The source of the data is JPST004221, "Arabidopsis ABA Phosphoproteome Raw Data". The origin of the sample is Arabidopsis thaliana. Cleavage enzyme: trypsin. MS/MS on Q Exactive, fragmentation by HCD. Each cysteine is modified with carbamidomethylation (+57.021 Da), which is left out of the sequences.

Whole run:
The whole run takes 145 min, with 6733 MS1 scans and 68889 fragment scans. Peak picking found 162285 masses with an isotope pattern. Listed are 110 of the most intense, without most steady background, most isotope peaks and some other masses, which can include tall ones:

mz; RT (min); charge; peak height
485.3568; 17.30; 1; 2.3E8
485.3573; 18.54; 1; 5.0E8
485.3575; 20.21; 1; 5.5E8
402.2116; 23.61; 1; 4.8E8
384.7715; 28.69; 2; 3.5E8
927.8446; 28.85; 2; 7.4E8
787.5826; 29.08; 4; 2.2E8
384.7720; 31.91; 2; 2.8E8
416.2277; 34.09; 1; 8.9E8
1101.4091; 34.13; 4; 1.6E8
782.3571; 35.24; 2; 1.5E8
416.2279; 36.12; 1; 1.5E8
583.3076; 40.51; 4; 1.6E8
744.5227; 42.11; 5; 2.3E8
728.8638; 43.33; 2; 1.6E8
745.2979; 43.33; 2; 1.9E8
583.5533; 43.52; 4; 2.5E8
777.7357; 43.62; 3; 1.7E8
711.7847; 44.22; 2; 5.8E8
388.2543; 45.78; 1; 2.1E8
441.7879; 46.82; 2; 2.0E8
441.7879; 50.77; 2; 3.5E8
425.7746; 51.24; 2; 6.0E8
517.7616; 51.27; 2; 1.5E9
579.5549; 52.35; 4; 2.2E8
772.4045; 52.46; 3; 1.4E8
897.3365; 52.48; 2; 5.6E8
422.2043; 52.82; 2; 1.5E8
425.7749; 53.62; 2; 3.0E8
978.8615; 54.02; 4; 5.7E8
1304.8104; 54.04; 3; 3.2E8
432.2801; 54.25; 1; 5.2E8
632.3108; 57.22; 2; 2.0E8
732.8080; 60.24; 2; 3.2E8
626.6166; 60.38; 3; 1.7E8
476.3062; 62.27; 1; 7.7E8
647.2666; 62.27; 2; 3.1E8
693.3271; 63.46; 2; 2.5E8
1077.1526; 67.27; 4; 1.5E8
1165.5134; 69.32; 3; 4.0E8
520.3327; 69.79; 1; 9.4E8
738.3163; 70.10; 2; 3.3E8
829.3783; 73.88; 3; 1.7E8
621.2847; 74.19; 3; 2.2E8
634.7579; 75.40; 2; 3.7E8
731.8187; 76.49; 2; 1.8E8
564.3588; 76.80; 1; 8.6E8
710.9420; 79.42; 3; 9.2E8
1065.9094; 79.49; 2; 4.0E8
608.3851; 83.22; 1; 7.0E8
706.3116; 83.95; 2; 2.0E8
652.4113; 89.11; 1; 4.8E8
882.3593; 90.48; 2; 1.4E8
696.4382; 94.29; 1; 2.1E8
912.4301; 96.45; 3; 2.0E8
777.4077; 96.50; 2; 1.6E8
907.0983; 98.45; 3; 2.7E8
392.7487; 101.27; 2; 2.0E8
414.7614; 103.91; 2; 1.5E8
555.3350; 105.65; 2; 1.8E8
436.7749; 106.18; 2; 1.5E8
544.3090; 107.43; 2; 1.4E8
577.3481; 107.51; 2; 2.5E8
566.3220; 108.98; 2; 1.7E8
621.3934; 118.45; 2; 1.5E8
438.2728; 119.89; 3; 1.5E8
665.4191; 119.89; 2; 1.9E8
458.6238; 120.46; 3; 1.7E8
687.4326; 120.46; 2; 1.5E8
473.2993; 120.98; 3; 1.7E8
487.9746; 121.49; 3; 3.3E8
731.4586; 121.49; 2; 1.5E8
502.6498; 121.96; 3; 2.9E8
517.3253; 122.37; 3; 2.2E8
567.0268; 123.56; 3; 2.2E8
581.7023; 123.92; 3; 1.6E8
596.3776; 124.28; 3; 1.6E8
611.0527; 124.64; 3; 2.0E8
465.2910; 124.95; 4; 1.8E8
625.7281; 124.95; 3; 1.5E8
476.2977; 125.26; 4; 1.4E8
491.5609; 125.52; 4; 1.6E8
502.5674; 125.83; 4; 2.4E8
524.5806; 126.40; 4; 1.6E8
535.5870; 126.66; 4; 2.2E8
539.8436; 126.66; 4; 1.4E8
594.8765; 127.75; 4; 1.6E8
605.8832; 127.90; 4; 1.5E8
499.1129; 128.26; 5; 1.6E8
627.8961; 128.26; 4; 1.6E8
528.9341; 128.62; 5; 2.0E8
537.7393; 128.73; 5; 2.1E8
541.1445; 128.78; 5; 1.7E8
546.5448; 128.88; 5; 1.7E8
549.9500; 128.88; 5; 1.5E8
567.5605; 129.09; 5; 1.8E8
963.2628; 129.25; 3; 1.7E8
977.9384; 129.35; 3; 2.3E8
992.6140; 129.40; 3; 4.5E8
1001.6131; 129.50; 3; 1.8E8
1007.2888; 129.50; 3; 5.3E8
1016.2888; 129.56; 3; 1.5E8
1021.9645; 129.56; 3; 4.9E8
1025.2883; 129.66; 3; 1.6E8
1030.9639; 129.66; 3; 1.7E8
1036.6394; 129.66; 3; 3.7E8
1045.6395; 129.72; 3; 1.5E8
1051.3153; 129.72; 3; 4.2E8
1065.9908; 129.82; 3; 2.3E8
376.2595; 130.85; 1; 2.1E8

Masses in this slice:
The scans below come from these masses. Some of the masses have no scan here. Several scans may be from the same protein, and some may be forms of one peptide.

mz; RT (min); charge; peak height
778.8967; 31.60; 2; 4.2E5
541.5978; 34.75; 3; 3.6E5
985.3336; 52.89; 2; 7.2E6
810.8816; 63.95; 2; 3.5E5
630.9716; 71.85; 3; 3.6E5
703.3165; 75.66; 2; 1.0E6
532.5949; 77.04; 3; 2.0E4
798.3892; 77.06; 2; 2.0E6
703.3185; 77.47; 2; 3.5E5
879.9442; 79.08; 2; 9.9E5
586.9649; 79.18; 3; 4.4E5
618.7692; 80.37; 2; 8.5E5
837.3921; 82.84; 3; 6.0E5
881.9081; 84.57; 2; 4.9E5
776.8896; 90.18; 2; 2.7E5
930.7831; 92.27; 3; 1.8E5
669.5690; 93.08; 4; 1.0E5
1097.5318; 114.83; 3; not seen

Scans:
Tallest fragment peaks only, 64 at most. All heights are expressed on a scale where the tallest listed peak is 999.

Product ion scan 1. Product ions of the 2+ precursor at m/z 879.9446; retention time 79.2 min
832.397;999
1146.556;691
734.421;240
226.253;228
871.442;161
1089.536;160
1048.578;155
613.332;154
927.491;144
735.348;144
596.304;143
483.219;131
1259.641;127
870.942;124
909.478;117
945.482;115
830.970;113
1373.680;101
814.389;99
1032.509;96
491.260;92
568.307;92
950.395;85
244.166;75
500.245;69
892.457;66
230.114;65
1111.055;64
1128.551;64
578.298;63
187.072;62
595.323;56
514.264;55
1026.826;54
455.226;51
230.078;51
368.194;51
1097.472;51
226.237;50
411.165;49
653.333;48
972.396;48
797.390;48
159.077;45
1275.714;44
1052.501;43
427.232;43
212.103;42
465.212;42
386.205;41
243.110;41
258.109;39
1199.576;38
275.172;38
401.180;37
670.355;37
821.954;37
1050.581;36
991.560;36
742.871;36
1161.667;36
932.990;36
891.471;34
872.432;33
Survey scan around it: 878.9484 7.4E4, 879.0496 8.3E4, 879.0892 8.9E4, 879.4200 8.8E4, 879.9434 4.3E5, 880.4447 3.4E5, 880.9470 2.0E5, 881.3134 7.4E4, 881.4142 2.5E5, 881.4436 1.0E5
Proposed peptide: VGTQNLGGSLPPLNS[Phospho]PK (firm, 99%)
Protein: Nuclear poly(A) polymerase 4 (PAPS4, Q8VYW1)
Ions assigned: 159.077 (int GT) | 212.103 (int TQ-18) | 230.114 (int TQ) | 243.110 (int QN) | 244.166 (y2) | 368.194 (b4-18) | 386.205 (b4) | 401.180 (int GTQN) | 411.165 (y3) | 427.232 (y4-98) | 483.219 (b5-17) | 500.245 (b5) | 595.323 (b6-18) | 596.304 (b6-17) | 613.332 (b6) | 653.333 (b7-17) | 670.355 (b7) | 734.421 (y7-98) | 735.348 (y6) | 832.397 (y7) | 870.942 (precursor-18(2+)) | 871.442 (precursor-18(2+) isotope) | 909.478 (b10-18) | 927.491 (b10) | 945.482 (y8) | 991.560 (y10-98) | 1032.509 (y9) | 1048.578 (y11-98) | 1089.536 (y10) | 1128.551 (y11-18) | 1146.556 (y11) | 1161.667 (y12-98) | 1259.641 (y12) | 1275.714 (y13-98) | 1373.680 (y13)

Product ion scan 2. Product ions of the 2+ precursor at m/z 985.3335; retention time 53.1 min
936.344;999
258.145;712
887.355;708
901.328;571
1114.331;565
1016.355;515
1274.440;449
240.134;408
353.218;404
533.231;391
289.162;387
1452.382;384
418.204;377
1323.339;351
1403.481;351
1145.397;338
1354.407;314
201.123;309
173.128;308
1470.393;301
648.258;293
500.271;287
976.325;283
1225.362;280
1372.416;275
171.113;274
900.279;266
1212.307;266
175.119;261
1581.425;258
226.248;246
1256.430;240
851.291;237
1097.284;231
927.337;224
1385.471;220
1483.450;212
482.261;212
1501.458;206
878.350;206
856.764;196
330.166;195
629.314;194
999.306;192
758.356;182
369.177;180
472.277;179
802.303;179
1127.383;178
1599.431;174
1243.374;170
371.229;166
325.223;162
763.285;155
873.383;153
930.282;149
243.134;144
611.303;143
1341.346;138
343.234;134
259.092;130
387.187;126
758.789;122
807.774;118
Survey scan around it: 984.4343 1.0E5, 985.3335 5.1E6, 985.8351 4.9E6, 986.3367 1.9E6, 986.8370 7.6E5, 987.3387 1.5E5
Proposed peptide: GLSLEEEDS[Phospho]S[Phospho]DDDENR (firm, 99%)
Protein: RNA helicase (AT9943_LOCUS18679, A0A7G2FC71)
Ions assigned: 171.113 (b2) | 173.128 (int LS-28) | 175.119 (y1) | 201.123 (int LS) | 240.134 (b3-18) | 243.134 (int LE) | 258.145 (b3) | 259.092 (int EE) | 289.162 (y2) | 330.166 (int SLE) | 343.234 (a4) | 353.218 (b4-18) | 371.229 (b4) | 418.204 (y3) | 472.277 (a5) | 482.261 (b5-18) | 500.271 (b5) | 533.231 (y4) | 611.303 (b6-18) | 629.314 (b6) | 648.258 (y5) | 758.356 (b7) | 763.285 (y6) | 807.774 (y13-98(2+)) | 851.291 (y14-98(2+)) | 856.764 (y13(2+)) | 873.383 (b8) | 900.279 (y14(2+)) | 930.282 (y7) | 936.344 (precursor-98(2+)) | 976.325 (precursor-18(2+)) | 999.306 (y8-98) | 1097.284 (y8) | 1114.331 (y9-98) | 1212.307 (y9) | 1243.374 (y10-98) | 1323.339 (y10-18) | 1341.346 (y10) | 1372.416 (y11-98) | 1452.382 (y11-18) | 1470.393 (y11) | 1501.458 (y12-98) | 1581.425 (y12-18) | 1599.431 (y12)

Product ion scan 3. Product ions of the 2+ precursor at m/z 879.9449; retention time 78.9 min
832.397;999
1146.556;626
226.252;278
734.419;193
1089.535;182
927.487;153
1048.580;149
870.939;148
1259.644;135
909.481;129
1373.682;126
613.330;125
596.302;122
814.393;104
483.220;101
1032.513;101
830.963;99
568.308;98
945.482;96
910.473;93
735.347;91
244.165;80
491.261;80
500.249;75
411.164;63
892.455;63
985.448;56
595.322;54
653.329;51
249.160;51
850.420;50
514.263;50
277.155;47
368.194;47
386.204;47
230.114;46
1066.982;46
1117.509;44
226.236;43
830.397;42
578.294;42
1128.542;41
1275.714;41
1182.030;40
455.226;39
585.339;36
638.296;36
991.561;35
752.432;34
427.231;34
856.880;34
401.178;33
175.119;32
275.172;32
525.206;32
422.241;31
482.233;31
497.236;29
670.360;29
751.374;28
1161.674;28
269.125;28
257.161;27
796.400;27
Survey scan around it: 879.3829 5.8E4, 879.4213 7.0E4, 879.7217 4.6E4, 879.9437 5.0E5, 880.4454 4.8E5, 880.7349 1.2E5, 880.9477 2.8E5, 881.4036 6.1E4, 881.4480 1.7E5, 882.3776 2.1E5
Same precursor as scan 1 and at about the same time. Shared peaks include scan 1's y6, y7, y8, y9, y10, y11, y12 and y13.
Proposed peptide: VGTQNLGGSLPPLNS[Phospho]PK (firm, 99%)
Protein: Nuclear poly(A) polymerase 4 (PAPS4, Q8VYW1)
Ions assigned: 230.114 (int TQ) | 244.165 (y2) | 368.194 (b4-18) | 386.204 (b4) | 401.178 (int GTQN) | 411.164 (y3) | 422.241 (int PPLN) | 427.231 (y4-98) | 482.233 (b5-18) | 483.220 (b5-17) | 500.249 (b5) | 525.206 (y4) | 585.339 (a6) | 595.322 (b6-18) | 596.302 (b6-17) | 613.330 (b6) | 638.296 (y5) | 653.329 (b7-17) | 734.419 (y7-98) | 735.347 (y6) | 751.374 (y14(2+)) | 796.400 (b9-18) | 830.963 (precursor-98(2+)) | 832.397 (y7) | 870.939 (precursor-18(2+)) | 909.481 (b10-18) | 927.487 (b10) | 945.482 (y8) | 991.561 (y10-98) | 1032.513 (y9) | 1048.580 (y11-98) | 1089.535 (y10) | 1128.542 (y11-18) | 1146.556 (y11) | 1161.674 (y12-98) | 1259.644 (y12) | 1275.714 (y13-98) | 1373.682 (y13)

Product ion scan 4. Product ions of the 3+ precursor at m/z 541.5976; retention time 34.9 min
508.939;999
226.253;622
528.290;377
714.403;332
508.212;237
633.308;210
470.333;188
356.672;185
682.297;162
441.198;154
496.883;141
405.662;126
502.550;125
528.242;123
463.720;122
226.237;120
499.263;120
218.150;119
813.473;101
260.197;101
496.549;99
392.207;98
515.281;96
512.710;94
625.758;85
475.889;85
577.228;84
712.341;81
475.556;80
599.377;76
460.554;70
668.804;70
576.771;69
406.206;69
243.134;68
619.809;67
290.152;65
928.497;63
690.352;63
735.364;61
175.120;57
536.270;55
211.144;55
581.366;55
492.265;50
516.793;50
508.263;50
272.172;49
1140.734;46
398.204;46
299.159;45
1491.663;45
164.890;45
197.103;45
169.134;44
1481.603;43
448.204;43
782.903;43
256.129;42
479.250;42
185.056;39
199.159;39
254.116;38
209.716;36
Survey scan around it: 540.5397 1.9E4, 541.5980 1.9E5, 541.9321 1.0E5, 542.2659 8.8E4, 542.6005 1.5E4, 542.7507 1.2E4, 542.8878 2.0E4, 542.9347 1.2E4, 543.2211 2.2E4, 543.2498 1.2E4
Proposed peptide: GREGKS[Phospho]DVDEPLIK (firm, 99%)
Protein: RNA helicase (AT9943_LOCUS18679, A0A7G2FC71)
Ions assigned: 197.103 (b2-17) | 211.144 (int PL) | 260.197 (y2) | 299.159 (b6-98(2+)) | 356.672 (b7-98(2+)) | 405.662 (b7(2+)) | 406.206 (b8-98(2+)) | 441.198 (int VDEP) | 463.720 (b9-98(2+)) | 470.333 (y4) | 499.263 (y9-98(2+)) | 508.939 (precursor-98(3+)) | 512.710 (b9(2+)) | 528.242 (b10-98(2+)) | 528.290 (b5) | 576.771 (b11-98(2+)) | 577.228 (b10(2+)) | 581.366 (y5-18) | 599.377 (y5) | 625.758 (b11(2+)) | 633.308 (b12-98(2+)) | 682.297 (b12(2+)) | 712.341 (b7-98) | 714.403 (y6) | 813.473 (y7) | 928.497 (y8)

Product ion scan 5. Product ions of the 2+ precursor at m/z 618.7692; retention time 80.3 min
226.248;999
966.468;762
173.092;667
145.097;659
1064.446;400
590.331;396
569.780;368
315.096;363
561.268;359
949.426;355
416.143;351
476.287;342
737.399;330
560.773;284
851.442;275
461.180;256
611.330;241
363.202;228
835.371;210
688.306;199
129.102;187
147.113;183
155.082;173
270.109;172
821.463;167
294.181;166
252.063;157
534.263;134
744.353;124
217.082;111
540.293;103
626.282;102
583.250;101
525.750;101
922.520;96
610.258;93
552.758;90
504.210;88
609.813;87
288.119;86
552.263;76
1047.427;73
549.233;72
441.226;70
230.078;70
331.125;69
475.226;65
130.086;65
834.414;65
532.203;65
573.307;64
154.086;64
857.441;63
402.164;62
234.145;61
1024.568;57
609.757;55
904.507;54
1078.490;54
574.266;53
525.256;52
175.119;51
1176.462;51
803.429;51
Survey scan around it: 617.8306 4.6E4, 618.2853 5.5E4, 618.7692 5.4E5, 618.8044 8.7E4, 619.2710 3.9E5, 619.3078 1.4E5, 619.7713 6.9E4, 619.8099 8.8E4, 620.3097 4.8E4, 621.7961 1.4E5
Proposed peptide: ATDNFNLS[Phospho]FK (firm, 99%)
Protein: Chitin elicitor receptor kinase 1 (CERK1, A8R7E6)
Ions assigned: 129.102 (y1-18) | 130.086 (y1-17) | 145.097 (a2) | 147.113 (y1) | 155.082 (b2-18) | 173.092 (b2) | 217.082 (int TD) | 230.078 (int DN) | 270.109 (b3-18) | 288.119 (b3) | 294.181 (y2) | 331.125 (int TDN) | 363.202 (y3-98) | 402.164 (b4) | 461.180 (y3) | 476.287 (y4-98) | 532.203 (b5-17) | 534.263 (y9-98(2+)) | 549.233 (b5) | 569.780 (precursor-98(2+)) | 574.266 (y4) | 583.250 (y9(2+)) | 590.331 (y5-98) | 610.258 (precursor-17(2+)) | 688.306 (y5) | 737.399 (y6-98) | 835.371 (y6) | 851.442 (y7-98) | 949.426 (y7) | 966.468 (y8-98) | 1047.427 (y8-17) | 1064.446 (y8)

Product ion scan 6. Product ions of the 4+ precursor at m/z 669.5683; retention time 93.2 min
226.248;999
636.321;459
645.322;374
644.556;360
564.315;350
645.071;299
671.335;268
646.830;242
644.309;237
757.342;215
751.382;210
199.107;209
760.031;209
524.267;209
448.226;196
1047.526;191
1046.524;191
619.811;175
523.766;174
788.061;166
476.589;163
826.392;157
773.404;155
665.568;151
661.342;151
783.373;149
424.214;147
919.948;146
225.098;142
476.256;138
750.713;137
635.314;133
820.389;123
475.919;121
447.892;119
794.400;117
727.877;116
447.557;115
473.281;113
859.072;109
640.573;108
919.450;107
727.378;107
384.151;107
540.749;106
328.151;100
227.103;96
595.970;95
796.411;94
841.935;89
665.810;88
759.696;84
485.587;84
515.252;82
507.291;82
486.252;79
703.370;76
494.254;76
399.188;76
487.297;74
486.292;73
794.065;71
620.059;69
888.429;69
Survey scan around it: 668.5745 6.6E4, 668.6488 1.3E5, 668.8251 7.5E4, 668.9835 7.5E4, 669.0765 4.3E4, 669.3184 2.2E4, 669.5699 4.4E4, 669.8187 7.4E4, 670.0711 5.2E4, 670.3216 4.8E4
Proposed peptide: TPEAGAS[Phospho]PVGHWIPAHVDHYGLGAR (firm, 99%)
Protein: SNF1-related protein kinase catalytic subunit alpha KIN11 (KIN11, P92958)
Ions assigned: 199.107 (b2) | 328.151 (b3) | 399.188 (b4) | 473.281 (y5) | 494.254 (y9(2+)) | 595.970 (y16(3+)) | 644.309 (y24(4+)) | 644.556 (y24(4+) isotope) | 645.071 (precursor-98(4+)) | 645.322 (precursor-98(4+) isotope) | 646.830 (y12(2+)) | 661.342 (y18(3+)) | 703.370 (y13(2+)) | 759.696 (y21(3+)) | 760.031 (y21(3+) isotope) | 773.404 (y7) | 783.373 (y22(3+)) | 796.411 (y14(2+)) | 826.392 (y23(3+)) | 888.429 (y8)

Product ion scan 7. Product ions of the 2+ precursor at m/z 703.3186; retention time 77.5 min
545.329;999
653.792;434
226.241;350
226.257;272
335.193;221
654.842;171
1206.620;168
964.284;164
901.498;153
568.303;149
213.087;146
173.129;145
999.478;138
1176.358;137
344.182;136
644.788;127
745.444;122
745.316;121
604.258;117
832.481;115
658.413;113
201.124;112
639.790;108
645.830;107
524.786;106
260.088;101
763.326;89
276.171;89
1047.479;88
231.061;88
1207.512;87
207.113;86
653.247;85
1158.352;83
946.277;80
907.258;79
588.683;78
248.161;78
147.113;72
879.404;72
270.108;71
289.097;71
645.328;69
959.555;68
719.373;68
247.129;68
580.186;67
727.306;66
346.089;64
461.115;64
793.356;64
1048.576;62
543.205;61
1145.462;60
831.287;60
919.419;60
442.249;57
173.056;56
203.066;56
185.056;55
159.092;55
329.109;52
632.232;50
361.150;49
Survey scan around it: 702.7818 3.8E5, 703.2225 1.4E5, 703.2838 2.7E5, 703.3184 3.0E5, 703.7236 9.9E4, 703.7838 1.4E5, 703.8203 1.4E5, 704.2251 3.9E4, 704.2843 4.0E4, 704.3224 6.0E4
Proposed peptide: GDSFS[Phospho]SSIPLSTK (good, 95%)
Protein: Chitin elicitor receptor kinase 1 (CERK1, A8R7E6)
Ions assigned: 147.113 (y1) | 173.056 (b2) | 248.161 (y2) | 260.088 (b3) | 335.193 (y3) | 524.786 (y10-98(2+)) | 545.329 (y5) | 568.303 (y11-98(2+)) | 658.413 (y6) | 745.444 (y7) | 763.326 (b8-98) | 832.481 (y8) | 901.498 (y9-98) | 999.478 (y9) | 1048.576 (y10-98)

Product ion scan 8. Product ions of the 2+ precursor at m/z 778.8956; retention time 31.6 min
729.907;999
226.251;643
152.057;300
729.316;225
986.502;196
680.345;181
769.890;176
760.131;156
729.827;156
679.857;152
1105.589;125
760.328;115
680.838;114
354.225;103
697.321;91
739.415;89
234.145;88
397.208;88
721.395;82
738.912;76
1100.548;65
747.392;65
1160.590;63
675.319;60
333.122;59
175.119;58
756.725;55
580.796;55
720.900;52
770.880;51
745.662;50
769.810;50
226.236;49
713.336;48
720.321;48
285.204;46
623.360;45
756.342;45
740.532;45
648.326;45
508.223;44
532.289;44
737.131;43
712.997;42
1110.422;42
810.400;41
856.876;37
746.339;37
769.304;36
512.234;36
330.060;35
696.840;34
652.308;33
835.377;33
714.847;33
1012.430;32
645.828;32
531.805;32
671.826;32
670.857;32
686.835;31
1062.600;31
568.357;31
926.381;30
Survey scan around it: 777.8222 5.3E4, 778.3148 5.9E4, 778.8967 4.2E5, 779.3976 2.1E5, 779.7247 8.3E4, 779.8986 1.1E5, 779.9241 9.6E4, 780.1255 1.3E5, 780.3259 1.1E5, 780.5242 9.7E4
Proposed peptide: KRS[Phospho]PVVIANDYSK (firm, 99%)
Protein: PWWP domain-containing protein (Q9LU29)
Ions assigned: 234.145 (y2) | 285.204 (b2) | 354.225 (b3-98) | 397.208 (y3) | 512.234 (y4) | 531.805 (b10-98(2+)) | 580.796 (b10(2+)) | 648.326 (b5) | 696.840 (b12-18(2+)) | 697.321 (y6) | 714.847 (y12(2+)) | 729.907 (precursor-98(2+)) | 747.392 (b6) | 769.890 (precursor-18(2+)) | 810.400 (y7) | 1062.600 (b10-98) | 1105.589 (y10) | 1160.590 (b10)

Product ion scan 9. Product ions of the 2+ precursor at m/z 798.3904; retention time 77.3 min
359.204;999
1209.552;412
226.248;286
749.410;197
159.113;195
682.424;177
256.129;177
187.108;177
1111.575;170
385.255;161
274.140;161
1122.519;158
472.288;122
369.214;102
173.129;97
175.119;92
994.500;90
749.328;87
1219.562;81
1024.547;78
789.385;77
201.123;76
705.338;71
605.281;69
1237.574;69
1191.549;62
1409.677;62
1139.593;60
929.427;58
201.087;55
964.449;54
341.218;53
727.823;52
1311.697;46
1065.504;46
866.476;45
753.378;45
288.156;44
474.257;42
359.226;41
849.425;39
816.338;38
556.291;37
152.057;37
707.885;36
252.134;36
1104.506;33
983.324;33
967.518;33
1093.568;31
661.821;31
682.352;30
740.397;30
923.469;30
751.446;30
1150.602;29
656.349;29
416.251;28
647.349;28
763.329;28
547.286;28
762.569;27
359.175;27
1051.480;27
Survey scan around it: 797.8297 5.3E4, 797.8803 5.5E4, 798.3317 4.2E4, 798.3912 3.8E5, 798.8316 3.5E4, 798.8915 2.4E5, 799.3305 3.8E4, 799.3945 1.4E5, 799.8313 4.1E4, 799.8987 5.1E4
Proposed peptide: SVSISGTDS[Phospho]PLLPSR (firm, 99%)
Protein: Nuclear poly(A) polymerase 4 (PAPS4, Q8VYW1)
Ions assigned: 159.113 (a2) | 173.129 (int SI-28) | 175.119 (y1) | 187.108 (b2) | 201.123 (int SI) | 256.129 (b3-18) | 274.140 (b3) | 288.156 (int SIS) | 359.204 (y3) | 369.214 (b4-18) | 472.288 (y4) | 474.257 (b5) | 556.291 (y11-98(2+)) | 605.281 (y11(2+)) | 656.349 (y13-98(2+)) | 661.821 (y12(2+)) | 682.424 (y6) | 705.338 (y13(2+)) | 751.446 (y7-98) | 789.385 (precursor-18(2+)) | 849.425 (y7) | 866.476 (y8-98) | 964.449 (y8) | 967.518 (y9-98) | 1024.547 (y10-98) | 1065.504 (y9) | 1104.506 (y10-18) | 1111.575 (y11-98) | 1122.519 (y10) | 1139.593 (b12-98) | 1191.549 (y11-18) | 1209.552 (y11) | 1219.562 (b12-18) | 1237.574 (b12) | 1311.697 (y13-98) | 1409.677 (y13)

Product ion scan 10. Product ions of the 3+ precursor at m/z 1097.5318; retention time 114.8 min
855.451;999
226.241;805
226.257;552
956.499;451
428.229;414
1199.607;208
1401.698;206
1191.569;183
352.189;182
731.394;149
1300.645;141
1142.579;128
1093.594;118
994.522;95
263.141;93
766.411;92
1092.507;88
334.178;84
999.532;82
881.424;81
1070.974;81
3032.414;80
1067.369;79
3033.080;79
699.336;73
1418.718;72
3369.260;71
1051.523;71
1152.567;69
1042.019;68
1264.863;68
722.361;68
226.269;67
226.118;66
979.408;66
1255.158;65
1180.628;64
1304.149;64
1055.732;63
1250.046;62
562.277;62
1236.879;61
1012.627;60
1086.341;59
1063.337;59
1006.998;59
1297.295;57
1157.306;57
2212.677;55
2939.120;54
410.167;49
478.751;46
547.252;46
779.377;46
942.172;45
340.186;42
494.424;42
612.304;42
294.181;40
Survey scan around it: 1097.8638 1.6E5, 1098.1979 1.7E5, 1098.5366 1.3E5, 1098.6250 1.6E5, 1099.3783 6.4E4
Proposed peptide: ASLS[Phospho]PQSLDIVSPENSAITTGWTPPVCNLR (fair, 70%) or AS[Phospho]LSPQSLDIVSPENSAITTGWTPPVCNLR (speculative, 10%) or ASLSPQS[Phospho]LDIVSPENSAITTGWTPPVCNLR (speculative, 10%)
The doubt is over which residue is modified.
Protein: Nuclear poly(A) polymerase 4 (PAPS4, Q8VYW1)
Ions assigned, assuming the first: 226.118 (int PQ) | 294.181 (int PPV) | 428.229 (y7(2+)) | 478.751 (y8(2+)) | 562.277 (y4) | 612.304 (int PENSAI) | 766.411 (b8-98) | 855.451 (y7) | 956.499 (y8) | 979.408 (b9) | 994.522 (b10-98) | 1006.998 (y18(2+)) | 1092.507 (b10) | 1093.594 (b11-98) | 1142.579 (y9) | 1180.628 (b12-98) | 1191.569 (b11) | 1199.607 (y10) | 1300.645 (y11) | 1401.698 (y12)

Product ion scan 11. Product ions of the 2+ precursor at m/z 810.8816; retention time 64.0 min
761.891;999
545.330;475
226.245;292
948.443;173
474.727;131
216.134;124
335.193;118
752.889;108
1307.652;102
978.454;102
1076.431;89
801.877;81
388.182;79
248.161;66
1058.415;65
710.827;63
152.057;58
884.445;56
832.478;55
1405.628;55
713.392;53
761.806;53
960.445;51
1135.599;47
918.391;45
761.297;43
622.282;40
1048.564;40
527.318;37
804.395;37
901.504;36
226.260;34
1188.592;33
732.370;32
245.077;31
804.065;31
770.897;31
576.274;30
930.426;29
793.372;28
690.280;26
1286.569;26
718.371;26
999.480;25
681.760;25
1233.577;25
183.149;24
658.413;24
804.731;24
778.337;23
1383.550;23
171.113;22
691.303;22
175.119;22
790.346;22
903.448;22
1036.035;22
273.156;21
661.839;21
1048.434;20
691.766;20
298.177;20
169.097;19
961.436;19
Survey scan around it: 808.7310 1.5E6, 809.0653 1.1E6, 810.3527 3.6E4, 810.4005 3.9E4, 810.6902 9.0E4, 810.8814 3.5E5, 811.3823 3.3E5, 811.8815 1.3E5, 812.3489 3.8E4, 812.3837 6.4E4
Relative to scan 7, this peptide measures about 215.13 Da heavier. The peaks in common include that scan's y2, y3, y5, y6, y8 and y9. Moved by the same mass: scan 7's b2 to 388.182 (b4 here).
Proposed peptide: SKGDSFS[Phospho]SSIPLSTK (good, 95%)
Protein: Chitin elicitor receptor kinase 1 (CERK1, A8R7E6)
Ions assigned: 216.134 (b2) | 248.161 (y2) | 273.156 (b3) | 298.177 (int SIP) | 335.193 (y3) | 388.182 (b4) | 527.318 (y5-18) | 545.330 (y5) | 622.282 (b6) | 658.413 (y6) | 691.303 (b7-98) | 718.371 (y14-98(2+)) | 761.891 (precursor-98(2+)) | 778.337 (b8-98) | 801.877 (precursor-18(2+)) | 832.478 (y8) | 901.504 (y9-98) | 978.454 (b10-98) | 999.480 (y9) | 1048.434 (a10) | 1048.564 (y10-98) | 1058.415 (b10-18) | 1076.431 (b10) | 1135.599 (y11-98) | 1188.592 (b12-98) | 1233.577 (y11) | 1286.569 (b12) | 1307.652 (y13-98) | 1405.628 (y13)

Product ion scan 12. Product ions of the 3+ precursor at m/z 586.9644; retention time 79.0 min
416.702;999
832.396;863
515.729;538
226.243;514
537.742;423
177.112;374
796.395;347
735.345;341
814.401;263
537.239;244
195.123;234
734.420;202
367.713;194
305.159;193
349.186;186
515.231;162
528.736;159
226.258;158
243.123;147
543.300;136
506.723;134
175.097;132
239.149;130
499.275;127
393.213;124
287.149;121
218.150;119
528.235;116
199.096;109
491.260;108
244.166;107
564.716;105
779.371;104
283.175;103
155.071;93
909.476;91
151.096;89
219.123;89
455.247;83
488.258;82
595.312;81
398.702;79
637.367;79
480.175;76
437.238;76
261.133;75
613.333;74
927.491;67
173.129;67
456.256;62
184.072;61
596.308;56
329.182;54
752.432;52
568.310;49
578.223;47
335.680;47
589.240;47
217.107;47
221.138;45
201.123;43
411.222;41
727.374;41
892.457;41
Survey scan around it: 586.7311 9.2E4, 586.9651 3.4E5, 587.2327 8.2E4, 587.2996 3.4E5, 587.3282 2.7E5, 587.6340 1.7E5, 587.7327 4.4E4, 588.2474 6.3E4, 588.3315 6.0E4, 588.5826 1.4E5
The same neutral mass as scan 1, in a different charge state and at about the same time. Shared peaks include that scan's b6, b10, y2, y6 and y7.
Proposed peptide: VGTQNLGGSLPPLNS[Phospho]PK (good, 90%)
Protein: Nuclear poly(A) polymerase 4 (PAPS4, Q8VYW1)
Ions assigned: 244.166 (y2) | 367.713 (y7-98(2+)) | 416.702 (y7(2+)) | 589.240 (int PPLNS[Phospho]) | 596.308 (b6-17) | 613.333 (b6) | 637.367 (y6-98) | 727.374 (b8) | 734.420 (y7-98) | 735.345 (y6) | 796.395 (b9-18) | 814.401 (b9) | 832.396 (y7) | 909.476 (b10-18) | 927.491 (b10)

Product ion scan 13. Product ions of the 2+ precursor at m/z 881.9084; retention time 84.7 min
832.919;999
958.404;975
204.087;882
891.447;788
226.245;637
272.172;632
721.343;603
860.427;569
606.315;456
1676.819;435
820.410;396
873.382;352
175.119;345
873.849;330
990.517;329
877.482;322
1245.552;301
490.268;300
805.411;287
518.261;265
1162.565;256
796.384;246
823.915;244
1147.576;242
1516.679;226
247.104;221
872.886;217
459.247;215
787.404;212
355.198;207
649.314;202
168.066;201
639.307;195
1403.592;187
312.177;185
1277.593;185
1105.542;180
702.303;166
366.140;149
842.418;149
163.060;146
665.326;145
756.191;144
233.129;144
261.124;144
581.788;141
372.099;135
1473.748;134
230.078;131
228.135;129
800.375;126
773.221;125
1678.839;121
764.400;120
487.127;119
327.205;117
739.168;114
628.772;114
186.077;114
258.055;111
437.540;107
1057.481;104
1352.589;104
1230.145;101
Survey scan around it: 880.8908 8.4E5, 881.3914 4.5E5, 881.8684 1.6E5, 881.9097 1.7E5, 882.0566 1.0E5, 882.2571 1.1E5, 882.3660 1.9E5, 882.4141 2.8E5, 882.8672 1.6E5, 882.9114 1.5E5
Proposed peptide: YPSGISTVPFTSSS[Phospho]PR (fair, 70%) or YPSGISTVPFTS[Phospho]SSPR (speculative, 10%) or YPSGISTVPFTSS[Phospho]SPR (speculative, 10%)
The doubt is over which residue is modified.
Protein: PWWP domain-containing protein (Q9LU29)
Ions assigned, assuming the first: 175.119 (y1) | 233.129 (a2) | 261.124 (b2) | 272.172 (y2) | 355.198 (int PSGI) | 490.268 (a5) | 518.261 (b5) | 787.404 (b8-18) | 800.375 (y15(2+)) | 805.411 (b8) | 832.919 (precursor-98(2+)) | 860.427 (y8-98) | 958.404 (y8) | 1057.481 (y9) | 1147.576 (y11-98) | 1245.552 (y11)

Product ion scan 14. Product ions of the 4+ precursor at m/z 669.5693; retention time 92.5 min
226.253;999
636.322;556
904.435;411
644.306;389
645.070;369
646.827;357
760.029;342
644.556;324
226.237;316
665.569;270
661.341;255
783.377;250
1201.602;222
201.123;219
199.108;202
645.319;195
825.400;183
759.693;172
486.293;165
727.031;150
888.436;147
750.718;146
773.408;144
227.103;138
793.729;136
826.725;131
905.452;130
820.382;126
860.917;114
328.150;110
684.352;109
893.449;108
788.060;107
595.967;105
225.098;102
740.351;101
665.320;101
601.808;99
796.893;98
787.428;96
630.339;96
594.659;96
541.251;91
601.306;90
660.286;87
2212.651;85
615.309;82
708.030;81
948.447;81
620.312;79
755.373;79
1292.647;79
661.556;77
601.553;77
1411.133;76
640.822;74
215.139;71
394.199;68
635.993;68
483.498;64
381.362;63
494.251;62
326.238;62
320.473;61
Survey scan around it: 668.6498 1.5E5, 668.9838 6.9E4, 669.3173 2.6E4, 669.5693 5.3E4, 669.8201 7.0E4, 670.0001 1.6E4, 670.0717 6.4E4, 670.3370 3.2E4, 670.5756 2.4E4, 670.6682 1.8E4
Same precursor as scan 6. The peaks in common include that scan's y8, y9(2+), y12(2+), y16(3+), y18(3+), y21(3+), y22(3+) and y24(4+).
Proposed peptide: TPEAGAS[Phospho]PVGHWIPAHVDHYGLGAR (good, 90%)
Protein: SNF1-related protein kinase catalytic subunit alpha KIN11 (KIN11, P92958)
Ions assigned: 199.108 (b2) | 328.150 (b3) | 494.251 (y9(2+)) | 595.967 (y16(3+)) | 644.306 (y24(4+)) | 644.556 (y24(4+) isotope) | 645.070 (precursor-98(4+)) | 645.319 (precursor-98(4+) isotope) | 646.827 (y12(2+)) | 661.341 (y18(3+)) | 759.693 (y21(3+)) | 760.029 (y21(3+) isotope) | 773.408 (y7) | 783.377 (y22(3+)) | 888.436 (y8) | 893.449 (y16(2+)) | 1292.647 (y12)

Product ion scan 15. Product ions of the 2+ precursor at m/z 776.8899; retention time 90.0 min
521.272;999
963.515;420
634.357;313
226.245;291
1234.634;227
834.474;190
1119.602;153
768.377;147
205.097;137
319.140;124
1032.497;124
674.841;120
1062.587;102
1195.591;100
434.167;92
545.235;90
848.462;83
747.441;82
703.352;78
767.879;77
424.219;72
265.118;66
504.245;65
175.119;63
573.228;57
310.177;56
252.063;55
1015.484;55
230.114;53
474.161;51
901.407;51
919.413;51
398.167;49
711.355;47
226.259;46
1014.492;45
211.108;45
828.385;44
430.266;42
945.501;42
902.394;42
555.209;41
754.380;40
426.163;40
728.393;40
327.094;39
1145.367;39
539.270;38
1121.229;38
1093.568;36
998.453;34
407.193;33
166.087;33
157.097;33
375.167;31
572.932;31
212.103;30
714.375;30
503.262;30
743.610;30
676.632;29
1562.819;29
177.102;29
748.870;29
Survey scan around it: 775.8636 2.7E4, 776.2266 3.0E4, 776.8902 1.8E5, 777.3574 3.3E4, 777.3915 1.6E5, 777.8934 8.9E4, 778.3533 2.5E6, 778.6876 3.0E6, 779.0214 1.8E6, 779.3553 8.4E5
Proposed peptide: FGNN[Deamidated]GVESILPNYK (firm, 99%)
Protein: SNF1-related protein kinase catalytic subunit alpha KIN11 (KIN11, P92958)
Ions assigned: 157.097 (int GV) | 177.102 (a2) | 205.097 (b2) | 212.103 (int PN) | 310.177 (y2) | 319.140 (b3) | 375.167 (int PNY) | 407.193 (y3-17) | 424.219 (y3) | 434.167 (b4) | 474.161 (b5-17) | 503.262 (y4-18) | 504.245 (y4-17) | 521.272 (y4) | 573.228 (b6-17) | 634.357 (y5) | 674.841 (y12(2+)) | 703.352 (y13(2+)) | 747.441 (y6) | 767.879 (precursor-18(2+)) | 768.377 (precursor-17(2+)) | 834.474 (y7) | 901.407 (b9-18) | 902.394 (b9-17) | 919.413 (b9) | 945.501 (y8-18) | 963.515 (y8) | 1014.492 (b10-18) | 1032.497 (b10) | 1062.587 (y9) | 1119.602 (y10) | 1234.634 (y11)

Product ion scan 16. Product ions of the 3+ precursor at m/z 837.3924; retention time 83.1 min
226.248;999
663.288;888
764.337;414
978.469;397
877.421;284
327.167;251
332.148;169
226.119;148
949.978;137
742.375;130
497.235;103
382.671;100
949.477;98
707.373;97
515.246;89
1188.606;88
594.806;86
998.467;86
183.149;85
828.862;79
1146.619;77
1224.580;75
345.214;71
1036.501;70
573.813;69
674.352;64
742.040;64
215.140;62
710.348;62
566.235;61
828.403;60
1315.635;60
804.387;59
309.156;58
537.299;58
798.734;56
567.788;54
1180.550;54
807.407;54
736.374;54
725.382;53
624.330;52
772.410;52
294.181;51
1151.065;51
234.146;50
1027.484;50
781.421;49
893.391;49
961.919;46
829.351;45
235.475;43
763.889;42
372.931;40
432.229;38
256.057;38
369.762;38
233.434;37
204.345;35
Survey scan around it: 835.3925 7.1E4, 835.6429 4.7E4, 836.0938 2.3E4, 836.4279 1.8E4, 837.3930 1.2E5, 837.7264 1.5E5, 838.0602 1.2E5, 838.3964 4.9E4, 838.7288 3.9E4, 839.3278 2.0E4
Proposed peptide: STPQTPISTNAGS[Phospho]PITLTPSGSCR (tentative, 60%) or STPQTPIS[Phospho]TNAGSPITLTPSGSCR (speculative, 15%) or STPQTPIST[Phospho]NAGSPITLTPSGSCR (speculative, 15%)
The doubt is over which residue is modified.
Protein: Transcription factor E2FA (E2FA, Q9FNY0)
Ions assigned, assuming the first: 215.140 (int IT) | 226.119 (int PQ) | 309.156 (int TPQ-18) | 327.167 (int TPQ) | 332.148 (y6(2+)) | 382.671 (y7(2+)) | 497.235 (b5-18) | 515.246 (b5) | 566.235 (y5) | 594.806 (y11(2+)) | 663.288 (y6) | 707.373 (b7-18) | 725.382 (b7) | 764.337 (y7) | 877.421 (y8) | 893.391 (y17(2+)) | 949.477 (y19-98(2+)) | 949.978 (y19-98(2+) isotope) | 978.469 (y9) | 998.467 (y19(2+)) | 1188.606 (y11) | 1224.580 (b13-98)

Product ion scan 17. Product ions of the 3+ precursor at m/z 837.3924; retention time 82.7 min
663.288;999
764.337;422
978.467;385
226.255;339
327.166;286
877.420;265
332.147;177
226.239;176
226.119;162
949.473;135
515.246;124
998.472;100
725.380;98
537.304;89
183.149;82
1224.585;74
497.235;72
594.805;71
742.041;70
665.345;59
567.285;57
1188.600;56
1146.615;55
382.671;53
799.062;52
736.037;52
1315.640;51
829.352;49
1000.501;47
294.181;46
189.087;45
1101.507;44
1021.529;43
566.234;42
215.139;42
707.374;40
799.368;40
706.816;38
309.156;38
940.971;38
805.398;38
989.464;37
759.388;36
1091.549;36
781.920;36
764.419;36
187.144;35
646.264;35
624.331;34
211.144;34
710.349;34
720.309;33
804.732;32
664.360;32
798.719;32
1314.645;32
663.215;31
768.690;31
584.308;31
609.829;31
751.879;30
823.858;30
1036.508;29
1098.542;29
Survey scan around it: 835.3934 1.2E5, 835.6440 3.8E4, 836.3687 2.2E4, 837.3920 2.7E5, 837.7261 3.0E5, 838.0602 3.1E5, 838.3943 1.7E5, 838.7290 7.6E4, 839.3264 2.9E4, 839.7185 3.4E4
Proposed peptide: STPQTPISTNAGS[Phospho]PITLTPSGSCR (firm, 98%)
Protein: Transcription factor E2FA (E2FA, Q9FNY0)
Ions assigned: 183.149 (int PI-28) | 187.144 (int IT-28) | 189.087 (b2) | 211.144 (int PI) | 215.139 (int IT) | 226.119 (int PQ) | 309.156 (int TPQ-18) | 327.166 (int TPQ) | 332.147 (y6(2+)) | 382.671 (y7(2+)) | 497.235 (b5-18) | 515.246 (b5) | 537.304 (int PQTPI) | 566.234 (y5) | 584.308 (int PISTNA) | 594.805 (y11(2+)) | 624.331 (int PQTPIS) | 646.264 (y6-17) | 663.288 (y6) | 706.816 (y13(2+)) | 707.374 (b7-18) | 725.380 (b7) | 764.337 (y7) | 804.732 (precursor-98(3+)) | 877.420 (y8) | 949.473 (y19-98(2+)) | 978.467 (y9) | 989.464 (y19-18(2+)) | 998.472 (y19(2+)) | 1091.549 (y10) | 1098.542 (b11) | 1188.600 (y11) | 1224.585 (b13-98) | 1314.645 (y13-98)

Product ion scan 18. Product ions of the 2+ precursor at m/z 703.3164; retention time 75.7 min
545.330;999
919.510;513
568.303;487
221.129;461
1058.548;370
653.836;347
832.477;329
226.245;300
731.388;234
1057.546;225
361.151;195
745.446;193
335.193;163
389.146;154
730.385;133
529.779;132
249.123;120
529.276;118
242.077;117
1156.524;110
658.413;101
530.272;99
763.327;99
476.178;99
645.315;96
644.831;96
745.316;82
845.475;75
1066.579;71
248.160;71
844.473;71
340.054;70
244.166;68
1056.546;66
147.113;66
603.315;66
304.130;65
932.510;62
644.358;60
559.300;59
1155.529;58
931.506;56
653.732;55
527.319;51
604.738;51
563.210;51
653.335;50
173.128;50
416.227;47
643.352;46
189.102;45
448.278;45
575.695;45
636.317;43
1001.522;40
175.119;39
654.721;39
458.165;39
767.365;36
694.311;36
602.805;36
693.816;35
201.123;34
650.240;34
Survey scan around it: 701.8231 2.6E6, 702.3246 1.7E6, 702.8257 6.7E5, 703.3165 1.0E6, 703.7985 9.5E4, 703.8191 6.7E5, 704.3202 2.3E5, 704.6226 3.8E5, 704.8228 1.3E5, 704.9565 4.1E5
Same precursor as scan 7, but 2 min earlier. A modification may sit on another residue here, which would move the fragments between the two sites. Shared peaks include scan 7's y1, y2, y3, y5, y6, y7 and y8.
Proposed peptide: GDS[Phospho]FSSSIPLSTK (firm, 99%)
Protein: Chitin elicitor receptor kinase 1 (CERK1, A8R7E6)
Ions assigned: 147.113 (y1) | 173.128 (int SI-28) | 201.123 (int SI) | 242.077 (b3-98) | 248.160 (y2) | 335.193 (y3) | 340.054 (b3) | 389.146 (b4-98) | 448.278 (y4) | 476.178 (b5-98) | 527.319 (y5-18) | 545.330 (y5) | 563.210 (b6-98) | 568.303 (y11-98(2+)) | 650.240 (b7-98) | 658.413 (y6) | 694.311 (precursor-18(2+)) | 745.446 (y7) | 763.327 (b8-98) | 832.477 (y8) | 919.510 (y9) | 1066.579 (y10)

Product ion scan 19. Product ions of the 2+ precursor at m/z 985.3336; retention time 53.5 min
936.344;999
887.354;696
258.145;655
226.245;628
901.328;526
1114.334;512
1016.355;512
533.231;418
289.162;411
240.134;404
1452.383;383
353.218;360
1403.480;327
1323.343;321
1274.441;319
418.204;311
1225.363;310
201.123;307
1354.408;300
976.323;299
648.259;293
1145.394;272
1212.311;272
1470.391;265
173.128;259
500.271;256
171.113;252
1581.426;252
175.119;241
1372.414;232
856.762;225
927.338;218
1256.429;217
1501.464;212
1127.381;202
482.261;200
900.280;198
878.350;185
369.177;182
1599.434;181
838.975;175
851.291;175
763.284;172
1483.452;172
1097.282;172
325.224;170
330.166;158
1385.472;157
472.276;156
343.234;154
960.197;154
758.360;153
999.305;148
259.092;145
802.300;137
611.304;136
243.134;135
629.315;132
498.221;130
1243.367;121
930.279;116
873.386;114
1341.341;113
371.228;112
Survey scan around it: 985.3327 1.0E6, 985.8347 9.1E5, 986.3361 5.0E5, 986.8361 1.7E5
The same precursor as scan 2 and at about the same time. The peaks in common include scan 2's y7, y8, y9, y10, y11, y12, y13(2+) and y14(2+).
Proposed peptide: GLSLEEEDS[Phospho]S[Phospho]DDDENR (firm, 99%)
Protein: RNA helicase (AT9943_LOCUS18679, A0A7G2FC71)
Ions assigned: 171.113 (b2) | 173.128 (int LS-28) | 175.119 (y1) | 201.123 (int LS) | 240.134 (b3-18) | 243.134 (int LE) | 258.145 (b3) | 259.092 (int EE) | 289.162 (y2) | 330.166 (int SLE) | 343.234 (a4) | 353.218 (b4-18) | 371.228 (b4) | 418.204 (y3) | 472.276 (a5) | 482.261 (b5-18) | 500.271 (b5) | 533.231 (y4) | 611.304 (b6-18) | 629.315 (b6) | 648.259 (y5) | 758.360 (b7) | 763.284 (y6) | 851.291 (y14-98(2+)) | 856.762 (y13(2+)) | 873.386 (b8) | 900.280 (y14(2+)) | 930.279 (y7) | 936.344 (precursor-98(2+)) | 976.323 (precursor-18(2+)) | 999.305 (y8-98) | 1097.282 (y8) | 1114.334 (y9-98) | 1212.311 (y9) | 1243.367 (y10-98) | 1323.343 (y10-18) | 1341.341 (y10) | 1372.414 (y11-98) | 1452.383 (y11-18) | 1470.391 (y11) | 1501.464 (y12-98) | 1581.426 (y12-18) | 1599.434 (y12)

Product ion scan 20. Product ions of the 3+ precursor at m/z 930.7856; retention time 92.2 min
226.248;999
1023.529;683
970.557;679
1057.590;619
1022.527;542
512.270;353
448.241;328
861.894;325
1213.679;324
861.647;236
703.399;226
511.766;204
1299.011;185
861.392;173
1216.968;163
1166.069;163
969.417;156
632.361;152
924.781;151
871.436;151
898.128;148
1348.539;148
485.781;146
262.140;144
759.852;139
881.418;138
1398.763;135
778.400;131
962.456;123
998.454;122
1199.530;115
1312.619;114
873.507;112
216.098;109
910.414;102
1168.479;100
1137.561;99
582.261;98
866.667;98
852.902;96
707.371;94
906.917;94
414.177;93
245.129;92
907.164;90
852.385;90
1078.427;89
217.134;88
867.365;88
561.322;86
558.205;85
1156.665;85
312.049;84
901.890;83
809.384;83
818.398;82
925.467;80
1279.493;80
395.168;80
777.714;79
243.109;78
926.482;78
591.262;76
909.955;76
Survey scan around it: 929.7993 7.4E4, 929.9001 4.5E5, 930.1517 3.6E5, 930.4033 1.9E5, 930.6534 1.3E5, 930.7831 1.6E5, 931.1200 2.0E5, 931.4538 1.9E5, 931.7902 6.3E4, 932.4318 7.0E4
Proposed peptide: ADHAS[Phospho]STSLQSGGLGGAGVSPGIAAISVDK (speculative, 30%) or ADHASS[Phospho]TSLQSGGLGGAGVSPGIAAISVDK (speculative, 25%) or ADHASSTS[Phospho]LQSGGLGGAGVSPGIAAISVDK (speculative, 20%) or ADHASSTSLQS[Phospho]GGLGGAGVSPGIAAISVDK (speculative, 15%)
The doubt is over which residue is modified.
Protein: Chitin elicitor receptor kinase 1 (CERK1, A8R7E6)
Ions assigned, assuming the first: 243.109 (int GGAG) | 262.140 (y2) | 395.168 (b4) | 448.241 (y4) | 485.781 (y10(2+)) | 561.322 (y5) | 591.262 (b13-98(2+)) | 632.361 (y6) | 703.399 (y7) | 818.398 (b19-98(2+)) | 852.385 (b9-98) | 873.507 (y9) | 898.128 (precursor-98(3+)) | 901.890 (b20-18(2+)) | 924.781 (precursor-18(3+)) | 970.557 (y10) | 1057.590 (y11) | 1078.427 (b10) | 1156.665 (y12) | 1213.679 (y13) | 1279.493 (b13) | 1398.763 (y16)

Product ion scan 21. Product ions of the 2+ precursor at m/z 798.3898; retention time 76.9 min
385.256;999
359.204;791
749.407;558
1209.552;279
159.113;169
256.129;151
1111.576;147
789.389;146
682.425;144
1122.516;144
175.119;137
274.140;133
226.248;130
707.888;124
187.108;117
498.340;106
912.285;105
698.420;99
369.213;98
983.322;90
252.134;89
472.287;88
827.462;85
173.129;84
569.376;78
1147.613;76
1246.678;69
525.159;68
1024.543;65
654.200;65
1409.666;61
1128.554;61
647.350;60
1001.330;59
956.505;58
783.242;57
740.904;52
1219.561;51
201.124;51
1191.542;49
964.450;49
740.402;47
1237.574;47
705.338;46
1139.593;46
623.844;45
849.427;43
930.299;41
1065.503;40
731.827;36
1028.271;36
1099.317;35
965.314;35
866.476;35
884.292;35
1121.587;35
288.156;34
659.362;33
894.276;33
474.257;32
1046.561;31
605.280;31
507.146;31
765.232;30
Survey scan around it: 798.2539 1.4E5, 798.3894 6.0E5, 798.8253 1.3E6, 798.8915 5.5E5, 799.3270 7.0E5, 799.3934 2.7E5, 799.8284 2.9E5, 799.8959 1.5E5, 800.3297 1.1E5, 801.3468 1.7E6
The same precursor as scan 9 and at about the same time. Shared peaks include that scan's y7, y8, y9, y10, y11, y11(2+), y13 and y13(2+).
Proposed peptide: SVSISGTDS[Phospho]PLLPSR (firm, 99%)
Protein: Nuclear poly(A) polymerase 4 (PAPS4, Q8VYW1)
Ions assigned: 159.113 (a2) | 173.129 (int SI-28) | 175.119 (y1) | 187.108 (b2) | 201.124 (int SI) | 256.129 (b3-18) | 274.140 (b3) | 288.156 (int SIS) | 359.204 (y3) | 369.213 (b4-18) | 472.287 (y4) | 474.257 (b5) | 605.280 (y11(2+)) | 682.425 (y6) | 705.338 (y13(2+)) | 749.407 (precursor-98(2+)) | 789.389 (precursor-18(2+)) | 849.427 (y7) | 866.476 (y8-98) | 964.450 (y8) | 1024.543 (y10-98) | 1065.503 (y9) | 1111.576 (y11-98) | 1122.516 (y10) | 1139.593 (b12-98) | 1191.542 (y11-18) | 1209.552 (y11) | 1219.561 (b12-18) | 1237.574 (b12) | 1409.666 (y13)

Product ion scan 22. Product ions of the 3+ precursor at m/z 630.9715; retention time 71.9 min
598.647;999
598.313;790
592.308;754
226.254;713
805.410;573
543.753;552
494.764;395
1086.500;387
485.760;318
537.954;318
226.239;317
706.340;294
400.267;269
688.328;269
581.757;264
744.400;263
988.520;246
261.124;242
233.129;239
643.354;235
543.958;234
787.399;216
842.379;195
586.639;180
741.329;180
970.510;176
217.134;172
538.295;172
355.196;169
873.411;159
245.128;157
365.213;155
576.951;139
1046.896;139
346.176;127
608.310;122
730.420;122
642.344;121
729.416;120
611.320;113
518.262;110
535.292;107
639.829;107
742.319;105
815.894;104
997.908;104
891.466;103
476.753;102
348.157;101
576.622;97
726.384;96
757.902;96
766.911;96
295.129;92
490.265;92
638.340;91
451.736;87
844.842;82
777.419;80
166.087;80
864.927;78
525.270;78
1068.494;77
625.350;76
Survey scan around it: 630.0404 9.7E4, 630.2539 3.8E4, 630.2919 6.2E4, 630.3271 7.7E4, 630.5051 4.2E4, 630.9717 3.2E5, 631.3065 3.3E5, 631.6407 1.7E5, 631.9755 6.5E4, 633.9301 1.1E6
Proposed peptide: YPSGISTVPFTSSS[Phospho]PRK (good, 85%) or YPSGISTVPFTSS[Phospho]SPRK (speculative, 10%)
The doubt is over which residue is modified.
Protein: PWWP domain-containing protein (Q9LU29)
Ions assigned, assuming the first: 217.134 (int PF-28) | 233.129 (a2) | 245.128 (int PF) | 261.124 (b2) | 346.176 (int PFT) | 348.157 (b3) | 355.196 (int PSGI) | 400.267 (y3) | 490.265 (a5) | 494.764 (y9-98(2+)) | 518.262 (b5) | 543.753 (y9(2+)) | 576.622 (y16(3+)) | 598.313 (precursor-98(3+)) | 598.647 (precursor-98(3+) isotope) | 638.340 (y12-98(2+)) | 643.354 (y6-98) | 688.328 (b7-18) | 706.340 (b7) | 741.329 (y6) | 744.400 (y7-98) | 766.911 (y15-98(2+)) | 777.419 (a8) | 787.399 (b8-18) | 805.410 (b8) | 815.894 (y15(2+)) | 842.379 (y7) | 891.466 (y8-98) | 988.520 (y9-98) | 1068.494 (y9-18) | 1086.500 (y9)

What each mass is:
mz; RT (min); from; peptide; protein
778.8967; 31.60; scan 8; KRS[Phospho]PVVIANDYSK; PWWP domain-containing protein (Q9LU29)
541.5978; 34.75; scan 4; GREGKS[Phospho]DVDEPLIK; RNA helicase (A0A7G2FC71)
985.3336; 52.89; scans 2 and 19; GLSLEEEDS[Phospho]S[Phospho]DDDENR; RNA helicase (A0A7G2FC71)
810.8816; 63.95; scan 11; SKGDSFS[Phospho]SSIPLSTK; CERK1
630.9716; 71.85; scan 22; YPSGISTVPFTSSS[Phospho]PRK (site uncertain); PWWP domain-containing protein (Q9LU29)
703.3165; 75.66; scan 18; GDS[Phospho]FSSSIPLSTK; CERK1
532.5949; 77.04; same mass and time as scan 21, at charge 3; SVSISGTDS[Phospho]PLLPSR; PAPS4
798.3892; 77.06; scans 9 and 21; SVSISGTDS[Phospho]PLLPSR; PAPS4
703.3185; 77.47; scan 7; GDSFS[Phospho]SSIPLSTK; CERK1
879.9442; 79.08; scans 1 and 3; VGTQNLGGSLPPLNS[Phospho]PK; PAPS4
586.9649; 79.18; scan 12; VGTQNLGGSLPPLNS[Phospho]PK; PAPS4
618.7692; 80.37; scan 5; ATDNFNLS[Phospho]FK; CERK1
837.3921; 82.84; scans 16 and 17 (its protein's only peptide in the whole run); STPQTPISTNAGS[Phospho]PITLTPSGSCR; E2FA (rests on one peptide)
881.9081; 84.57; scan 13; YPSGISTVPFTSSS[Phospho]PR (site uncertain); PWWP domain-containing protein (Q9LU29)
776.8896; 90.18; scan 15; FGNN[Deamidated]GVESILPNYK; KIN11
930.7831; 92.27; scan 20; ADHAS[Phospho]STSLQSGGLGGAGVSPGIAAISVDK (site uncertain); CERK1
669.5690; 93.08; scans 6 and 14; TPEAGAS[Phospho]PVGHWIPAHVDHYGLGAR; KIN11
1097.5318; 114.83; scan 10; ASLS[Phospho]PQSLDIVSPENSAITTGWTPPVCNLR (site uncertain); PAPS4

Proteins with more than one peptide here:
- Scans 1, 3, 9, 10, 12 and 21: 3 peptides of Nuclear poly(A) polymerase 4 (PAPS4, Q8VYW1). These scans cover residues 3-19, 551-580 and 661-675 of its 741 residues.
- Scans 2, 4 and 19: 2 peptides of RNA helicase (AT9943_LOCUS18679, A0A7G2FC71). These scans cover residues 1009-1024 and 1611-1624 of its 2139 residues.
- Scans 5, 7, 11, 18 and 20: 4 peptides of Chitin elicitor receptor kinase 1 (CERK1, A8R7E6). These scans cover residues 262-306 and 318-327 of its 617 residues.
- Scans 6, 14 and 15: 2 peptides of SNF1-related protein kinase catalytic subunit alpha KIN11 (KIN11, P92958). These scans cover residues 8-21 and 360-384 of its 512 residues.
- Scans 8, 13 and 22: 3 peptides of PWWP domain-containing protein (Q9LU29). These scans cover residues 260-272 and 370-386 of its 695 residues.